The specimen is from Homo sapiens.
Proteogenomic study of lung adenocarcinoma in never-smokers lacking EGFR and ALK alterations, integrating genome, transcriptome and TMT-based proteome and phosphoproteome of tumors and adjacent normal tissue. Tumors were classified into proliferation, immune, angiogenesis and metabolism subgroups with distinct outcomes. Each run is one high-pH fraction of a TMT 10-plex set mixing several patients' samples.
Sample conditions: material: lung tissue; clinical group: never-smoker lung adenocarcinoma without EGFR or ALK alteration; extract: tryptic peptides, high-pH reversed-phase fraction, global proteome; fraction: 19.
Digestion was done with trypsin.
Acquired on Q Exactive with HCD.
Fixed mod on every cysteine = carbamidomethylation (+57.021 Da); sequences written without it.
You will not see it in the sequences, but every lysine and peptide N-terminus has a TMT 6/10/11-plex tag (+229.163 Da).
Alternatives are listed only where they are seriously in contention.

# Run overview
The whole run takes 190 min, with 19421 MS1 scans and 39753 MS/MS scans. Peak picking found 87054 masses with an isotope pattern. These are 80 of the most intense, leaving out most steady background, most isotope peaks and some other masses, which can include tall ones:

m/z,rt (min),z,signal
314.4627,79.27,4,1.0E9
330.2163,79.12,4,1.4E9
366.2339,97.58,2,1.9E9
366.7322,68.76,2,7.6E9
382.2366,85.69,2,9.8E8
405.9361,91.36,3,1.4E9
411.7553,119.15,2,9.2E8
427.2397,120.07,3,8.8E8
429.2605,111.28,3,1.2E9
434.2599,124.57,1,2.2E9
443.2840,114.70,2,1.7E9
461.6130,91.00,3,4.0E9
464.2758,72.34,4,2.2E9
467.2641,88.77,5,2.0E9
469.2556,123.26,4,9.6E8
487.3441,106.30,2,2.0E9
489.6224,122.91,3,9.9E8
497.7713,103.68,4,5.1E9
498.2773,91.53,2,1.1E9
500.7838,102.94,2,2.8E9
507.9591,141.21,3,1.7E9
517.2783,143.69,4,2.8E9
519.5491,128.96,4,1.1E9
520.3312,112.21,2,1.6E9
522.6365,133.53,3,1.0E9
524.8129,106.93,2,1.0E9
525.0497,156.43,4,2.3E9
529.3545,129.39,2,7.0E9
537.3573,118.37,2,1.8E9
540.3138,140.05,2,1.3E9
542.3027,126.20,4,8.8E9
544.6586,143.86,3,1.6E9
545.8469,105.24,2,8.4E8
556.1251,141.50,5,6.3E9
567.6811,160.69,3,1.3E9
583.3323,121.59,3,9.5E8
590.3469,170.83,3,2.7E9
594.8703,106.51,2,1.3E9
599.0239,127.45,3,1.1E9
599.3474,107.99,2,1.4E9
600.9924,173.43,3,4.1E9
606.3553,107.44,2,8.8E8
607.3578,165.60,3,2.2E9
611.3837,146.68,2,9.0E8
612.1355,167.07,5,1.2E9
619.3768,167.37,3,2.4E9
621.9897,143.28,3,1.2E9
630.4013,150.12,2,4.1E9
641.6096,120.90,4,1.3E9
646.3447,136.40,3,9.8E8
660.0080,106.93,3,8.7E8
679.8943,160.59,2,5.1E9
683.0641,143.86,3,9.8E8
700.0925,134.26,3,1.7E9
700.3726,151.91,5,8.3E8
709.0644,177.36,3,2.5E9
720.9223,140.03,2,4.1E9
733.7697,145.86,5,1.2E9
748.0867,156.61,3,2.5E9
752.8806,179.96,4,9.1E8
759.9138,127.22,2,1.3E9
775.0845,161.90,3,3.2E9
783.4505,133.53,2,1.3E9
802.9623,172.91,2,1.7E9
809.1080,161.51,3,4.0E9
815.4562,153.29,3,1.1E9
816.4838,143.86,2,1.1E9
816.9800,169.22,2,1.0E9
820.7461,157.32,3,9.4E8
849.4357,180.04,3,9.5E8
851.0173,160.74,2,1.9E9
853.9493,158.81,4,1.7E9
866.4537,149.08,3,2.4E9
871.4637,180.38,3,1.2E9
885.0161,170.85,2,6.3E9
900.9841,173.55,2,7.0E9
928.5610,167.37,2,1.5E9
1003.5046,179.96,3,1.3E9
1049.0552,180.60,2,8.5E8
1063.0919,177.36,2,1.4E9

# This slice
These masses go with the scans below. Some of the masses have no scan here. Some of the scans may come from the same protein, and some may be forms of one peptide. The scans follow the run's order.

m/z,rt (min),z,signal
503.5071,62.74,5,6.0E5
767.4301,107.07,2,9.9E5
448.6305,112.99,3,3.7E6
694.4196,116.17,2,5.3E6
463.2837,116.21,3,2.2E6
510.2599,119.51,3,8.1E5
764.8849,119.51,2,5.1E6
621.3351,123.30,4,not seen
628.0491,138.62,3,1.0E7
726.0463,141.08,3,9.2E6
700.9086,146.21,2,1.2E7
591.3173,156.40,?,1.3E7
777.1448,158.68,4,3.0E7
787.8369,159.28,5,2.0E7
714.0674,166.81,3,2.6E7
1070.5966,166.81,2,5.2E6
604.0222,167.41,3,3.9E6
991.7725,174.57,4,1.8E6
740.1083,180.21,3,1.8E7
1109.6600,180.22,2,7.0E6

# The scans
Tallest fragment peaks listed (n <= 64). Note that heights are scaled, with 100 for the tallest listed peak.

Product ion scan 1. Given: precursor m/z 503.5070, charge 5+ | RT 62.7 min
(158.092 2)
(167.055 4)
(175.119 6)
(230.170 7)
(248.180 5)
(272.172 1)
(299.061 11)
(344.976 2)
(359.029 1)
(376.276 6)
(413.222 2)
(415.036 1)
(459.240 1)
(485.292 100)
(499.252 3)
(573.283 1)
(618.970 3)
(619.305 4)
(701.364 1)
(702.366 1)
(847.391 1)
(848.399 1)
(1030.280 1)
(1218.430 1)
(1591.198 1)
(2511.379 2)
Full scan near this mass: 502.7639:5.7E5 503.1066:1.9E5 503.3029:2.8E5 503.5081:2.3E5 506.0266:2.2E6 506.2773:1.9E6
Peak identities: none made
Top hit: none found

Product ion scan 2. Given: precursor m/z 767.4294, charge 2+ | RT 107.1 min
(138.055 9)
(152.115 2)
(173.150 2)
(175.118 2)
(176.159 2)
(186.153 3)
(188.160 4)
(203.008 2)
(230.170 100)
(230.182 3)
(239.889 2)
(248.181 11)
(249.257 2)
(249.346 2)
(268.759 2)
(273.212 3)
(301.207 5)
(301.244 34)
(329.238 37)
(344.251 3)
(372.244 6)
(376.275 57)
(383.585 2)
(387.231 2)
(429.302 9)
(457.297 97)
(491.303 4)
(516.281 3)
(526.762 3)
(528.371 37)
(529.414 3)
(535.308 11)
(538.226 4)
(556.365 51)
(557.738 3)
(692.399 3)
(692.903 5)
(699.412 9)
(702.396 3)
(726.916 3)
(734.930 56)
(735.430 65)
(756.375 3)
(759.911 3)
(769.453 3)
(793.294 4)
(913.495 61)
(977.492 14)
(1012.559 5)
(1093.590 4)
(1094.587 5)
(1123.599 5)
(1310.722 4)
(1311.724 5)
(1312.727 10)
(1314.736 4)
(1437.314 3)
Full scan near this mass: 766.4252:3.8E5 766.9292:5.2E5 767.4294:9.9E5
Peak identities: none made
Top hit: unassigned

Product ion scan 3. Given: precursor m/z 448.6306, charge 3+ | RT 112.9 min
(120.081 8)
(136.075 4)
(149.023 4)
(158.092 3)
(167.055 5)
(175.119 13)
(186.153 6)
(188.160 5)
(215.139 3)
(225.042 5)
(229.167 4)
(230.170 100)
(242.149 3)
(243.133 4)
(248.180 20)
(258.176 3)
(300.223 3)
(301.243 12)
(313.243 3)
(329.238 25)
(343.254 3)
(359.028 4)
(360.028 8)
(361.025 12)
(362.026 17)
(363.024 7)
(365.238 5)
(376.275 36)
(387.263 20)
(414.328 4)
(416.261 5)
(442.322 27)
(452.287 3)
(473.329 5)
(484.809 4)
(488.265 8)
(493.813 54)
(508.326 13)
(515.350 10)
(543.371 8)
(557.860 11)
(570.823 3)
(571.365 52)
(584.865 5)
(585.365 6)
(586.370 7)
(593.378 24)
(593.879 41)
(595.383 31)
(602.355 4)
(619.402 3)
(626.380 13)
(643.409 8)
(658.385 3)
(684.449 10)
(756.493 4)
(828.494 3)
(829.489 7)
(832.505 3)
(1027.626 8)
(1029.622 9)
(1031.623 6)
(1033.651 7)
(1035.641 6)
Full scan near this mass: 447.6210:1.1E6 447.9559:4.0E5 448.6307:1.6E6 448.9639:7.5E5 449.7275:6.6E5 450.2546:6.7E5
Peak identities: 230.17 cleaved tag, 258.18 y(2)-NH3++, 301.24 a(1), 329.24 b(1), 376.28 y(1), 387.26 y(4)++, 414.33 a(2), 442.32 b(2), 484.81 b(6)++, 508.33 y(6)++, 515.35 y(2)-NH3, 543.37 a(3), 571.37 b(3), 643.41 y(3)-NH3, 684.45 b(4), 756.49 y(4)-NH3
Top hit: VLELQRK (prob. 0.98)
From: Early endosome antigen 1 (EEA1, Q15075)

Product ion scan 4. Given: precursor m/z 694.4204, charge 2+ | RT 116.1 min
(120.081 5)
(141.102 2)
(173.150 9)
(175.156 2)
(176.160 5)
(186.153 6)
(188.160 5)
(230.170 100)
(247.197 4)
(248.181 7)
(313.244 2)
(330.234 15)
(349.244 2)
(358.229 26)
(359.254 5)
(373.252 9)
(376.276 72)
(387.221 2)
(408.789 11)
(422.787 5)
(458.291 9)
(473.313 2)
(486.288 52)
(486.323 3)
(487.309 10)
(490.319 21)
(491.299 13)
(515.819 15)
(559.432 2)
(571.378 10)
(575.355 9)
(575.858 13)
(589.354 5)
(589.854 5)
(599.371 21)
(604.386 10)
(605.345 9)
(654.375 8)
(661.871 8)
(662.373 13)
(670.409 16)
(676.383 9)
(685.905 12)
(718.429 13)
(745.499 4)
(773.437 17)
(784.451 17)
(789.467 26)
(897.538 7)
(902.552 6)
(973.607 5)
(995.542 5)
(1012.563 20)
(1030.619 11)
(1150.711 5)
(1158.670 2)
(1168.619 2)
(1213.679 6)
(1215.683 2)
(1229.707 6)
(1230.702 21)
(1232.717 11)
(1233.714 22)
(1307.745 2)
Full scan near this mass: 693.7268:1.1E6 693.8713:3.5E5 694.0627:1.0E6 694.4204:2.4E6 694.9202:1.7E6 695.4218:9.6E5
Peak identities: 230.17 cleaved tag, 330.23 a(1), 358.23 b(1), 376.28 y(1), 458.29 a(2), 486.29 b(2), 491.30 y(2), 571.38 a(3), 599.37 b(3), 604.39 y(3), 670.41 b(4), 685.91 prec-NH3++, 718.43 y(4), 784.45 b(5), 789.47 y(5), 897.54 b(6), 902.55 y(6), 995.54 b(7)-NH3, 1012.56 b(7), 1030.62 y(7)
Top hit: QQIANLDK (prob. 0.99)
From: Ubiquitin carboxyl-terminal hydrolase 39 (USP39, Q53GS9)
Looks chimeric with: KGTVEGFEPADNK (3+, m/z 693.73): 490.32 y(2), 605.35 y(3), 676.38 y(4), 745.50 b(3), 773.44 y(5), 973.61 b(5)

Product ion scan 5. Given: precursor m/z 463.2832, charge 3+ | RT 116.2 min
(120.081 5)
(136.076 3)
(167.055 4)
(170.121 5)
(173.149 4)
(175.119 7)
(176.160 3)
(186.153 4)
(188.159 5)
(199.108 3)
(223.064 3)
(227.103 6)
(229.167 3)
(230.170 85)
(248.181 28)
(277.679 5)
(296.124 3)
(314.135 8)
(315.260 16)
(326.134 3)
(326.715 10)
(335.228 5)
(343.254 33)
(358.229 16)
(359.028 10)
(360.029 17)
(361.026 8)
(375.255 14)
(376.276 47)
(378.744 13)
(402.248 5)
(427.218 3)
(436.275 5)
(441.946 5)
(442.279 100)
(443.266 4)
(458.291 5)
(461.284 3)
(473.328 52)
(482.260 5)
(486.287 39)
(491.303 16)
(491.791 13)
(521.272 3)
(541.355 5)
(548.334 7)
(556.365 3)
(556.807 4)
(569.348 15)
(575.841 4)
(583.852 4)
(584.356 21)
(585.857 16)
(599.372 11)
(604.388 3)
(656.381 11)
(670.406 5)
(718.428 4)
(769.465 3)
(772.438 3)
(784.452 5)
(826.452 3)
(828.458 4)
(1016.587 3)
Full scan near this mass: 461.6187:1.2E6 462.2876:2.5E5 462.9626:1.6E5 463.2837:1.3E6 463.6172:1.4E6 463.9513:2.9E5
Same neutral mass as scan 4, at another charge and at about the same time. Shared peaks include that scan's b(2), b(3), b(4), b(5), y(1), y(2), y(3) and y(4).
Peak identities: 230.17 cleaved tag, 358.23 b(1), 376.28 y(1), 443.27 y(6)-NH3++, 458.29 a(2), 486.29 b(2), 491.30 y(2), 599.37 b(3), 604.39 y(3), 670.41 b(4), 718.43 y(4), 772.44 y(5)-NH3, 784.45 b(5)
Top hit: QQIANLDK (prob. 0.99)
From: Ubiquitin carboxyl-terminal hydrolase 39 (USP39, Q53GS9)

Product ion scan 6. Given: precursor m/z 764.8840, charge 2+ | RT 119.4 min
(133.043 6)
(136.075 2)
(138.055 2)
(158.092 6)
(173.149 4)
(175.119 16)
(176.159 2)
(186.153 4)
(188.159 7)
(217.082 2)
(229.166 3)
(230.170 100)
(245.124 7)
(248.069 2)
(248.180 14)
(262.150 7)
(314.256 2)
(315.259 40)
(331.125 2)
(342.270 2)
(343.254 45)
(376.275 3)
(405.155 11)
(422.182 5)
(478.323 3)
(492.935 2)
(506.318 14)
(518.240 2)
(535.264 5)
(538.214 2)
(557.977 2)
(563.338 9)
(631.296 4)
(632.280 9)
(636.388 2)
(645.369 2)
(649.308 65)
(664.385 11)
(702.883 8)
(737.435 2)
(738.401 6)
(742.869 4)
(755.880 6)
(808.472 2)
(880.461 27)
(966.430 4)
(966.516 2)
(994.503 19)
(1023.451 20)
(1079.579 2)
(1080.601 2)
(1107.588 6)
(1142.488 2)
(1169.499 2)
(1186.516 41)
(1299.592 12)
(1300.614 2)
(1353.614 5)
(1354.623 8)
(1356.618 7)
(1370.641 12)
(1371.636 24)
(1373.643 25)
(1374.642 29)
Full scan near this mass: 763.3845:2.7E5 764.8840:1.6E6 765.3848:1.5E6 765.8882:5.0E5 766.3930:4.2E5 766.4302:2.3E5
Peak identities: 133.04 imm(C(cam)), 136.08 imm(Y), 158.09 y(1)-NH3, 175.12 y(1), 217.08 internal-TD, 230.17 cleaved tag, 245.12 y(2)-NH3, 248.07 internal-CS, 262.15 y(2), 315.26 a(1), 331.13 internal-TDN, 343.25 b(1), 405.16 y(3)-NH3, 422.18 y(3), 478.32 a(2), 506.32 b(2), 518.24 y(4)-NH3, 535.26 y(4), 563.34 b(3), 631.30 y(5)-H2O, 632.28 y(5)-NH3, 636.39 a(4), 649.31 y(5), 664.39 b(4), 755.88 prec-H2O++, 880.46 b(6), 966.43 y(8), 994.50 b(7), 1023.45 y(9), 1107.59 b(8), 1186.52 y(10)
Top hit: IYGTTDNLCSR (prob. 0.99)
From: Macrophage mannose receptor 1 (MRC1, P22897)

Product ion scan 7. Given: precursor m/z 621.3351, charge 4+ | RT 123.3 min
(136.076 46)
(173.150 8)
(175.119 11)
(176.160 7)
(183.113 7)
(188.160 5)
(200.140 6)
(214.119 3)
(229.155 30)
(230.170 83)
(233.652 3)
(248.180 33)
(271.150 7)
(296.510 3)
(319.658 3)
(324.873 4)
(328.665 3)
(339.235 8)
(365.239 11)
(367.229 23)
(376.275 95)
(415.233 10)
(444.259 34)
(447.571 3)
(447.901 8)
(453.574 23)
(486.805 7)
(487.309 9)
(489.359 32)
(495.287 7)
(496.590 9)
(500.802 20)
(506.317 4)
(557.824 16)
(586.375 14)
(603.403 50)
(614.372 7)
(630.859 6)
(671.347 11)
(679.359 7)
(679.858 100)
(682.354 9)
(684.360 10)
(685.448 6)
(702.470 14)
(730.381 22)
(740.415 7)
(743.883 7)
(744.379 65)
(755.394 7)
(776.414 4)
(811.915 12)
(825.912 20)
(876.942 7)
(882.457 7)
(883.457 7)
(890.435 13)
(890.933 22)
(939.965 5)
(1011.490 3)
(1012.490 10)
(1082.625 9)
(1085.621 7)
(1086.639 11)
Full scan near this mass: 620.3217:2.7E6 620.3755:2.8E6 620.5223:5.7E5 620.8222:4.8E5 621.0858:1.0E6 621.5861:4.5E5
Peak identities: none made
Top hit: no peptide assigned

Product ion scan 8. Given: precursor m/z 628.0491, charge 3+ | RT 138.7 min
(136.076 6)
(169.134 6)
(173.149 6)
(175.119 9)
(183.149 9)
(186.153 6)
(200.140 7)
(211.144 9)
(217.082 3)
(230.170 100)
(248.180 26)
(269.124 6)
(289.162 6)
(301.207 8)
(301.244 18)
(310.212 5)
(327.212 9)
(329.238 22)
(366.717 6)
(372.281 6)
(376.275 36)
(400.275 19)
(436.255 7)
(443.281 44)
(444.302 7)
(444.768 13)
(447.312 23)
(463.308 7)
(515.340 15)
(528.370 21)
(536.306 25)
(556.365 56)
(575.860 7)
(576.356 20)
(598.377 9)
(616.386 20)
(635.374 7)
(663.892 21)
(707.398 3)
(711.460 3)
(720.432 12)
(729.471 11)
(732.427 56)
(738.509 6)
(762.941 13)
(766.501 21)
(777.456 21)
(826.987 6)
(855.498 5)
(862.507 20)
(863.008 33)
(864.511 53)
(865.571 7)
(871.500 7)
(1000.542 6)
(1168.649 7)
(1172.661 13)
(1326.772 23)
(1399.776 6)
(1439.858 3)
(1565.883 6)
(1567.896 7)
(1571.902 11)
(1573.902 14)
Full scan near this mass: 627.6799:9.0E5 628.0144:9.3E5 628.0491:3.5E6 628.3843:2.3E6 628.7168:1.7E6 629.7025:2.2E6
Peak identities: 183.15 internal-LP-CO, 211.14 internal-LP, 230.17 cleaved tag, 301.24 a(1), 310.21 internal-PIV, 329.24 b(1), 366.72 y(4)++, 376.28 y(1), 436.26 y(5)-NH3++, 443.28 b(2), 444.77 y(5)++, 528.37 a(3), 536.31 y(2), 556.37 b(3), 575.86 b(8)++, 635.37 y(3), 663.89 y(9)++, 720.43 y(10)++, 732.43 y(4), 738.51 a(5), 766.50 b(5), 777.46 y(11)++, 865.57 b(6), 871.50 y(5)-NH3, 1000.54 y(6)-NH3, 1326.77 y(9), 1439.86 y(10)
Top hit: VNLPIVERPVCK (prob. 0.95)
From: Prothrombin (F2, P00734)

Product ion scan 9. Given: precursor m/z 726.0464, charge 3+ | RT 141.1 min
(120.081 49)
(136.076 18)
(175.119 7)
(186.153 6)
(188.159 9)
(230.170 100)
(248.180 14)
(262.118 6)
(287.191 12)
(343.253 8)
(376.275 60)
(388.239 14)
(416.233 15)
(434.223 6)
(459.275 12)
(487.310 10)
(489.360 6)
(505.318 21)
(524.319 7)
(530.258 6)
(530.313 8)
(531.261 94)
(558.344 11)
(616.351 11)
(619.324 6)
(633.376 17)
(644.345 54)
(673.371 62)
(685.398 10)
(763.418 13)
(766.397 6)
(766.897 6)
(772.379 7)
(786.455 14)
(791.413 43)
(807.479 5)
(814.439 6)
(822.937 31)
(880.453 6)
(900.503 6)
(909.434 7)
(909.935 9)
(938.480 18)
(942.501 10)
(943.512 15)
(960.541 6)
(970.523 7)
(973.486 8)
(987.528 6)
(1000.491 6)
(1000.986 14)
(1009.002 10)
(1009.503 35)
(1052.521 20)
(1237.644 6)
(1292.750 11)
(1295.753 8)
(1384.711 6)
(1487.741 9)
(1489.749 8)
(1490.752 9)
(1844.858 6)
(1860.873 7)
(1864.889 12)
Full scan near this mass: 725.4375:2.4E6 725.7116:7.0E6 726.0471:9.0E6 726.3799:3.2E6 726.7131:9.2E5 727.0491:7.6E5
Peak identities: 120.08 imm(F), 136.08 imm(Y), 230.17 cleaved tag, 262.12 internal-FN, 287.19 b(1), 376.28 y(1), 388.24 a(2), 416.23 b(2), 487.31 y(2)-H2O, 505.32 y(2), 531.26 b(3), 616.35 y(3)-NH3, 619.32 y(8)++, 633.38 y(3), 644.35 b(4), 763.42 a(5), 766.40 y(10)++, 766.90 y(10)++ M+1, 791.41 b(5), 822.94 y(11)++, 880.45 y(12)++, 938.48 b(6), 943.51 y(6)-NH3, 960.54 y(6), 1052.52 b(7), 1237.64 y(8), 1384.71 y(9)
Top hit: GEDLFFNYGNRQEK isolated at M+1 (prob. 0.99)
From: Macrophage mannose receptor 1 (MRC1, P22897)

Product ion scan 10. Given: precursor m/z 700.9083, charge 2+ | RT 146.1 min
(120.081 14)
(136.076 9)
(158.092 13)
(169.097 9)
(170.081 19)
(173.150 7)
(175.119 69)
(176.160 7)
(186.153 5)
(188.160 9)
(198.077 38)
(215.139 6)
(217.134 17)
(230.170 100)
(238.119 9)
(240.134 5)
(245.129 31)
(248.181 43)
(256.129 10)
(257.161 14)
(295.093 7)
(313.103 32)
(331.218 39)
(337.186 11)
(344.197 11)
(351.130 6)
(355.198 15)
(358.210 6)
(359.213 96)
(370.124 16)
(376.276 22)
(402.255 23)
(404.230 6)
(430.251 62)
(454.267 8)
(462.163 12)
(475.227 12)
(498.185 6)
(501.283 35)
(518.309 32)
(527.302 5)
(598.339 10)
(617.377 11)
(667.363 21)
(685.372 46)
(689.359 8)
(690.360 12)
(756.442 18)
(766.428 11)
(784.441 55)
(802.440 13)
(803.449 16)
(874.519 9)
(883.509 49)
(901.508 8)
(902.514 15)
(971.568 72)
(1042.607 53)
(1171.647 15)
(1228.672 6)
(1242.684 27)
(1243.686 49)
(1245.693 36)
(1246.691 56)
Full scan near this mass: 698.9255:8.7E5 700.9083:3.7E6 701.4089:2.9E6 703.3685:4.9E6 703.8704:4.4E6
Peak identities: 120.08 imm(F), 158.09 y(1)-NH3, 169.10 internal-AP, 175.12 y(1), 217.13 internal-PF-CO, 230.17 cleaved tag, 238.12 internal-PAS-H2O, 240.13 internal-APA, 245.13 internal-PF, 256.13 internal-PAS, 257.16 y(2)-NH3, 331.22 a(1), 344.20 internal-VPF, 355.20 internal-PASV, 359.21 b(1), 402.26 a(2), 404.23 y(3)-NH3, 430.25 b(2), 454.27 internal-PASVV, 501.28 y(4)-NH3, 518.31 y(4), 527.30 b(3), 598.34 b(4), 617.38 y(5), 667.36 b(5)-H2O, 685.37 b(5), 756.44 a(6), 766.43 b(6)-H2O, 784.44 b(6), 874.52 y(8), 883.51 b(7), 971.57 y(9), 1042.61 y(10)
Top hit: EAPASVVPFVR (prob. 0.99)
From: Ubiquitin carboxyl-terminal hydrolase 39 (USP39, Q53GS9)

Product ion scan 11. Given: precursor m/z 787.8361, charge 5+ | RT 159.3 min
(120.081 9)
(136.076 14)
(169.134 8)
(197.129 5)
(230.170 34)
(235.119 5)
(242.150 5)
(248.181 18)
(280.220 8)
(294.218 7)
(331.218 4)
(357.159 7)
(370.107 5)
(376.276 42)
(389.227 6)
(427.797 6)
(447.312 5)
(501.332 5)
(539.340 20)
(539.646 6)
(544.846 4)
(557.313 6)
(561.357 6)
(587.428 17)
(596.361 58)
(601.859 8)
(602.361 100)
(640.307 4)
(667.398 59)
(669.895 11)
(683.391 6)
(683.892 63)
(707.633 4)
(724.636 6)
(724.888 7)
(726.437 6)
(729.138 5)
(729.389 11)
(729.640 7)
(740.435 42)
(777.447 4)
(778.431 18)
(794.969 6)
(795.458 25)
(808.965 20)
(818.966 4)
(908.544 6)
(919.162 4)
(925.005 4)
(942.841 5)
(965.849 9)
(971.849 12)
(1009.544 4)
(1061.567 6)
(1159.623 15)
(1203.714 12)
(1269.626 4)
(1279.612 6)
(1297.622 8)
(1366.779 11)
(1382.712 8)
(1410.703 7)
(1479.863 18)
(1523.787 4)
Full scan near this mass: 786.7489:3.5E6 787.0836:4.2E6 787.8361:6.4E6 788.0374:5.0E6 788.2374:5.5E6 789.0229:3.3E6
Peak identities: 120.08 imm(F), 136.08 imm(Y), 169.13 internal-PV-CO, 197.13 internal-PV, 230.17 cleaved tag, 235.12 internal-HP, 242.15 internal-LQ, 294.22 b(1)++, 357.16 internal-PVC, 376.28 y(1), 427.80 b(4)++, 501.33 b(5)++, 539.34 y(2), 539.65 b(10)+++, 544.85 b(6)++, 587.43 b(1), 596.36 y(3), 602.36 b(7)++, 667.40 y(4), 683.89 b(8)++, 740.44 b(9)++, 778.43 y(5)-NH3, 795.46 y(5), 808.97 b(10)++, 818.97 y(13)++, 908.54 y(6), 919.16 b(20)+++, 925.01 y(15)++, 942.84 b(21)+++, 971.85 b(22)+++, 1009.54 b(23)+++, 1061.57 y(17)++, 1159.62 y(19)++, 1203.71 b(7), 1366.78 b(8), 1479.86 b(9)
Top hit: KPVAFSDYIHPVCLPDRETAASLLQAGYK isolated at M+1 (prob. 0.99)
From: Prothrombin (F2, P00734)

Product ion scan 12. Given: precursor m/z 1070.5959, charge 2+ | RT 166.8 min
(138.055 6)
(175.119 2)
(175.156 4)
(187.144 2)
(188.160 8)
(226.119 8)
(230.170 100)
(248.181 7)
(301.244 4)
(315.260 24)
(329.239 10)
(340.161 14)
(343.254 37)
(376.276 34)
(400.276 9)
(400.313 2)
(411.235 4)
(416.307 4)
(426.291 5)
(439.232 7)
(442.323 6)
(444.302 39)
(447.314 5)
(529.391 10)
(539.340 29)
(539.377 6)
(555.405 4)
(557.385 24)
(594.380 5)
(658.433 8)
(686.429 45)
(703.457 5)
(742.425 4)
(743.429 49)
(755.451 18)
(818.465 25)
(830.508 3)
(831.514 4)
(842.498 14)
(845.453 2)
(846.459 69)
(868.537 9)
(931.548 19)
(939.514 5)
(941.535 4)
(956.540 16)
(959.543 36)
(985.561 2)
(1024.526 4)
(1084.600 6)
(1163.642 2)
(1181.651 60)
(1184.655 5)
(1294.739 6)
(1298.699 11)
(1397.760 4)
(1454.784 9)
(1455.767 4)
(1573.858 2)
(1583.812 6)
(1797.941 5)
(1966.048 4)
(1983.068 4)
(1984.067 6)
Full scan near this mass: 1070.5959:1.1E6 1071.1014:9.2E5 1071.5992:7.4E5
Peak identities: 226.12 internal-PQ, 230.17 cleaved tag, 315.26 a(1), 340.16 internal-PQN, 343.25 b(1), 376.28 y(1), 416.31 a(2), 426.29 b(2)-H2O, 439.23 internal-PQNV, 444.30 b(2), 529.39 a(3), 539.34 y(2), 539.38 b(3)-H2O, 557.39 b(3), 658.43 a(4), 686.43 b(4), 743.43 y(4), 818.47 a(5), 842.50 y(5), 846.46 b(5), 931.55 a(6), 939.51 y(6)-NH3, 941.54 b(6)-H2O, 956.54 y(6), 959.54 b(6), 1084.60 y(7), 1181.65 y(8), 1184.66 b(8), 1294.74 y(9), 1298.70 b(9), 1397.76 b(10), 1454.78 b(11), 1583.81 y(11), 1797.94 y(13)
Top hit: ITLECLPQNVGFYK (prob. 0.99)
From: Glucosamine 6-phosphate N-acetyltransferase (GNPNAT1, Q96EK6)

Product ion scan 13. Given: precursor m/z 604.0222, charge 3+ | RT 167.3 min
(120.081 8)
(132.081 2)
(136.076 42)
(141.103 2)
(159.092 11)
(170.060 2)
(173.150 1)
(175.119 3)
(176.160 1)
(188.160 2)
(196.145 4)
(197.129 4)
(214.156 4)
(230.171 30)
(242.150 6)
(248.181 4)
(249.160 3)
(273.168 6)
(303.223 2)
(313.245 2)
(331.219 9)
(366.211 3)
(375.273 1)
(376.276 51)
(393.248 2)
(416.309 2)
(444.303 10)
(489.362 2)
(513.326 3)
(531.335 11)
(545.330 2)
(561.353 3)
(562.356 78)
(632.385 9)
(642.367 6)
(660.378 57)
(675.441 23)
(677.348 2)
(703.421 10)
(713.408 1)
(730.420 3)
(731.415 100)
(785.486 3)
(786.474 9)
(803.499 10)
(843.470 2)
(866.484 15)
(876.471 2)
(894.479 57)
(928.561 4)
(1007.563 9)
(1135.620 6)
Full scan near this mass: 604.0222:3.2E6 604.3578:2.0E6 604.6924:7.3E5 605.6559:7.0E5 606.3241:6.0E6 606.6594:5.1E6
Peak identities: 136.08 imm(Y), 159.09 imm(W), 214.16 internal-IQ-CO, 230.17 cleaved tag, 242.15 internal-IQ, 273.17 y(2)-NH3++, 303.22 a(1), 331.22 b(1), 376.28 y(1), 416.31 a(2), 444.30 b(2), 513.33 b(3)-H2O, 531.34 b(3), 545.33 y(2)-NH3, 562.36 y(2), 632.39 a(4), 642.37 b(4)-H2O, 660.38 b(4), 675.44 y(3), 703.42 a(5), 713.41 b(5)-H2O, 731.42 b(5), 785.49 y(4)-H2O, 786.47 y(4)-NH3, 803.50 y(4), 866.48 a(6), 876.47 b(6)-H2O, 894.48 b(6), 1007.56 b(7), 1135.62 b(8)
Top hit: TLSEAYIQIWK (prob. 0.99)
From: Ubiquitin carboxyl-terminal hydrolase 39 (USP39, Q53GS9)

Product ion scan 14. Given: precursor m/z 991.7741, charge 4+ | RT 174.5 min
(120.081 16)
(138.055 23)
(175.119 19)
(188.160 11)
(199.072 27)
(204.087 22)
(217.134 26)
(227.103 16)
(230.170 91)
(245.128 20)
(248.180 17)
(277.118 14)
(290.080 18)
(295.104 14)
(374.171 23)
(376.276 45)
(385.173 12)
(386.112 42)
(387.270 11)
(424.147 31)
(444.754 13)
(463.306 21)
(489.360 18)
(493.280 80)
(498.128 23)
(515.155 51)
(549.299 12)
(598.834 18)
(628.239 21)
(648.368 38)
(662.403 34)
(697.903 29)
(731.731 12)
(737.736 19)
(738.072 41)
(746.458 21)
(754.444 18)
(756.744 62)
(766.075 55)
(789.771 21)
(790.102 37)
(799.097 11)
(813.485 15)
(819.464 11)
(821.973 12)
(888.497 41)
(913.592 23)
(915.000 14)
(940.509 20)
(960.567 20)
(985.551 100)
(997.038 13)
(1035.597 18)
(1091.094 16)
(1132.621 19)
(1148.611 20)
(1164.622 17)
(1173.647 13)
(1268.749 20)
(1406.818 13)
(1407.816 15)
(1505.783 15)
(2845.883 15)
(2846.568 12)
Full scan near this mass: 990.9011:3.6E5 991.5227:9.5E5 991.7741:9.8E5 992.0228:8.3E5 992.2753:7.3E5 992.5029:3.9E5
Peak identities: 120.08 imm(F), 230.17 cleaved tag, 374.17 internal-PFE, 376.28 y(1), 444.75 y(6)++, 463.31 y(2), 493.28 y(7)++, 549.30 b(8)++, 598.83 b(9)++, 648.37 b(10)++, 662.40 y(4), 697.90 b(11)++, 754.44 b(12)++, 888.50 y(6), 940.51 b(15)++, 985.55 y(7), 1132.62 y(8), 1505.78 y(11)
Top hit: SAIRDNNPVVVLENELM[+15.9949]YGVPFEFPPEAQSK (prob. 0.90)
From: Pyruvate dehydrogenase E1 component subunit beta, mitochondrial (PDHB, P11177)

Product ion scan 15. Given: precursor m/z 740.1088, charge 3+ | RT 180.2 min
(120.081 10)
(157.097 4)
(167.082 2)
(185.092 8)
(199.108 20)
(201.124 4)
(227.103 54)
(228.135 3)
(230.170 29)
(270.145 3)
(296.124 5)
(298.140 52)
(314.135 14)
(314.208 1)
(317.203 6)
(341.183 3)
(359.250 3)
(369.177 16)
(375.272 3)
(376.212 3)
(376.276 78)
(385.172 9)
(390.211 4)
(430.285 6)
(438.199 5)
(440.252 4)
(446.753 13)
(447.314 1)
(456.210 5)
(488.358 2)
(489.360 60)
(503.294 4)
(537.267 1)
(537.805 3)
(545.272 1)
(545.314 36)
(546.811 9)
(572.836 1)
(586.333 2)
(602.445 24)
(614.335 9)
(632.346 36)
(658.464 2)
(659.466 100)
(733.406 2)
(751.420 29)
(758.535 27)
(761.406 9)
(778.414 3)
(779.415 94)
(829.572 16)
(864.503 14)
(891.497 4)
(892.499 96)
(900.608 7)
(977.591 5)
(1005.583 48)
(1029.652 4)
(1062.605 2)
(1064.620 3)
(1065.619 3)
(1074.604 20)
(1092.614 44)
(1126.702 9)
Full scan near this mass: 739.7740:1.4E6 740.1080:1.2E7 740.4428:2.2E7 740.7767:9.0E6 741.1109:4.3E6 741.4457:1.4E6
Peak identities: 120.08 imm(F), 157.10 internal-VG, 167.08 internal-SP-H2O, 185.09 internal-SP, 199.11 internal-PE-CO, 201.12 internal-LS, 227.10 internal-PE, 228.14 internal-AVG, 230.17 cleaved tag, 296.12 internal-SPE-H2O, 298.14 internal-PEA, 314.14 internal-SPE, 314.21 internal-LLS, 317.20 b(1), 359.25 y(1)-NH3, 369.18 internal-PEAA, 376.28 y(1), 385.17 internal-SPEA, 430.29 b(2), 489.36 y(2), 545.31 b(3), 602.45 y(3), 614.34 b(4)-H2O, 632.35 b(4), 659.47 y(4), 751.42 a(5), 758.54 y(5), 761.41 b(5)-H2O, 779.42 b(5), 829.57 y(6), 864.50 a(6), 892.50 b(6), 900.61 y(7), 977.59 a(7), 1005.58 b(7), 1029.65 y(8), 1064.62 a(8), 1065.62 a(8) M+1, 1074.60 b(8)-H2O, 1092.61 b(8), 1126.70 y(9)
Top hit: SLDSFLLSPEAAVGLLK (prob. 0.99)
From: Transportin-3 (TNPO3, Q9Y5L0)

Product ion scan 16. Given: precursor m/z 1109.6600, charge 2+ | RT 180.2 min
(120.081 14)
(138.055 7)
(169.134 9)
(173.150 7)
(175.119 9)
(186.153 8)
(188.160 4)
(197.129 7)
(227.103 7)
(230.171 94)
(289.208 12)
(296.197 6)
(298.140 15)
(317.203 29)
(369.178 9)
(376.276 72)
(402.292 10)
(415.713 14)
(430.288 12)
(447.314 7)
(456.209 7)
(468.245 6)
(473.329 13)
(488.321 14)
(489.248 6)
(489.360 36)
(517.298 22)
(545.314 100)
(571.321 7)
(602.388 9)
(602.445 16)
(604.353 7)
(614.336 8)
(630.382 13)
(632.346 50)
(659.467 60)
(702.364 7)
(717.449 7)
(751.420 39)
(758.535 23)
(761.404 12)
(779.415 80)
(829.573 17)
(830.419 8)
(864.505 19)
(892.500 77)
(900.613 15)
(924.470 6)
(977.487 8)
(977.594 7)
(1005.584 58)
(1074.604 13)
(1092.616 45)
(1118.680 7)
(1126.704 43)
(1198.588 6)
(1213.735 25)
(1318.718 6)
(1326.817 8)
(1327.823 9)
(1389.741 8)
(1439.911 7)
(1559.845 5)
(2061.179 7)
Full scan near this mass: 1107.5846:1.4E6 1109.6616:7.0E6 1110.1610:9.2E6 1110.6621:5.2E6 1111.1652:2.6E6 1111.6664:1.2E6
Same neutral mass as scan 15, in a different charge state and at about the same time. Shared peaks include scan 15's y(1), y(2), y(3), y(4), y(5), y(6), y(7) and y(9).
Peak identities: 120.08 imm(F), 227.10 internal-PE, 230.17 cleaved tag, 289.21 a(1), 298.14 internal-PEA, 317.20 b(1), 369.18 internal-PEAA, 376.28 y(1), 402.29 a(2), 430.29 b(2), 468.25 internal-PEAAV, 489.36 y(2), 545.31 b(3), 602.45 y(3), 604.35 a(4), 614.34 b(4)-H2O, 632.35 b(4), 659.47 y(4), 751.42 a(5), 758.54 y(5), 761.40 b(5)-H2O, 779.42 b(5), 829.57 y(6), 864.51 a(6), 892.50 b(6), 900.61 y(7), 977.59 a(7), 1005.58 b(7), 1074.60 b(8)-H2O, 1092.62 b(8), 1126.70 y(9), 1213.74 y(10), 1318.72 b(10), 1326.82 y(11), 1327.82 y(11) M+1, 1389.74 b(11), 1439.91 y(12), 1559.85 b(13)
Top hit: SLDSFLLSPEAAVGLLK (prob. 0.99)
From: Transportin-3 (TNPO3, Q9Y5L0)

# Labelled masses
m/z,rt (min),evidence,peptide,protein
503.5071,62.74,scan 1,no label,-
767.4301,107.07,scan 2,no label,-
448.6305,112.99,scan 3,VLELQRK,EEA1
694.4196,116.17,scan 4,QQIANLDK,USP39
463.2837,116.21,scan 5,QQIANLDK,USP39
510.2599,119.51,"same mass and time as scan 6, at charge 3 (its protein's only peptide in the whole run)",IYGTTDNLCSR,MRC1 (rests on one peptide)
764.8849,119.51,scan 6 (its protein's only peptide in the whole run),IYGTTDNLCSR,MRC1 (rests on one peptide)
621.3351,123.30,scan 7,no label,-
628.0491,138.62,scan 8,VNLPIVERPVCK,F2
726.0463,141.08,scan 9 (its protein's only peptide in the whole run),GEDLFFNYGNRQEK isolated at M+1,MRC1 (rests on one peptide)
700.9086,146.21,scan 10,EAPASVVPFVR,USP39
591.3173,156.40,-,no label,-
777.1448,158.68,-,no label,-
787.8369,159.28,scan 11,KPVAFSDYIHPVCLPDRETAASLLQAGYK isolated at M+1,F2
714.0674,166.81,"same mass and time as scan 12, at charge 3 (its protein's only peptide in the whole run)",ITLECLPQNVGFYK,GNPNAT1 (rests on one peptide)
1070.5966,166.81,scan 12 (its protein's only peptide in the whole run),ITLECLPQNVGFYK,GNPNAT1 (rests on one peptide)
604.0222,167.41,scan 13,TLSEAYIQIWK,USP39
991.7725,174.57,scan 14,SAIRDNNPVVVLENELM[+15.9949]YGVPFEFPPEAQSK,PDHB
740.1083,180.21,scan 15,SLDSFLLSPEAAVGLLK,TNPO3
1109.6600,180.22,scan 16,SLDSFLLSPEAAVGLLK,TNPO3

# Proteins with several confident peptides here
- Scans 4, 5, 10 and 13: 3 peptides of Ubiquitin carboxyl-terminal hydrolase 39 (USP39, Q53GS9). These scans cover residues 61-71, 200-207 and 543-553 of its 565 residues.
- Scans 6 and 9: 2 peptides of Macrophage mannose receptor 1 (MRC1, P22897). These scans cover residues 112-125 and 141-151 of its 1456 residues.
- Scans 8 and 11: 2 peptides of Prothrombin (F2, P00734). These scans cover residues 470-498 and 526-537 of its 622 residues.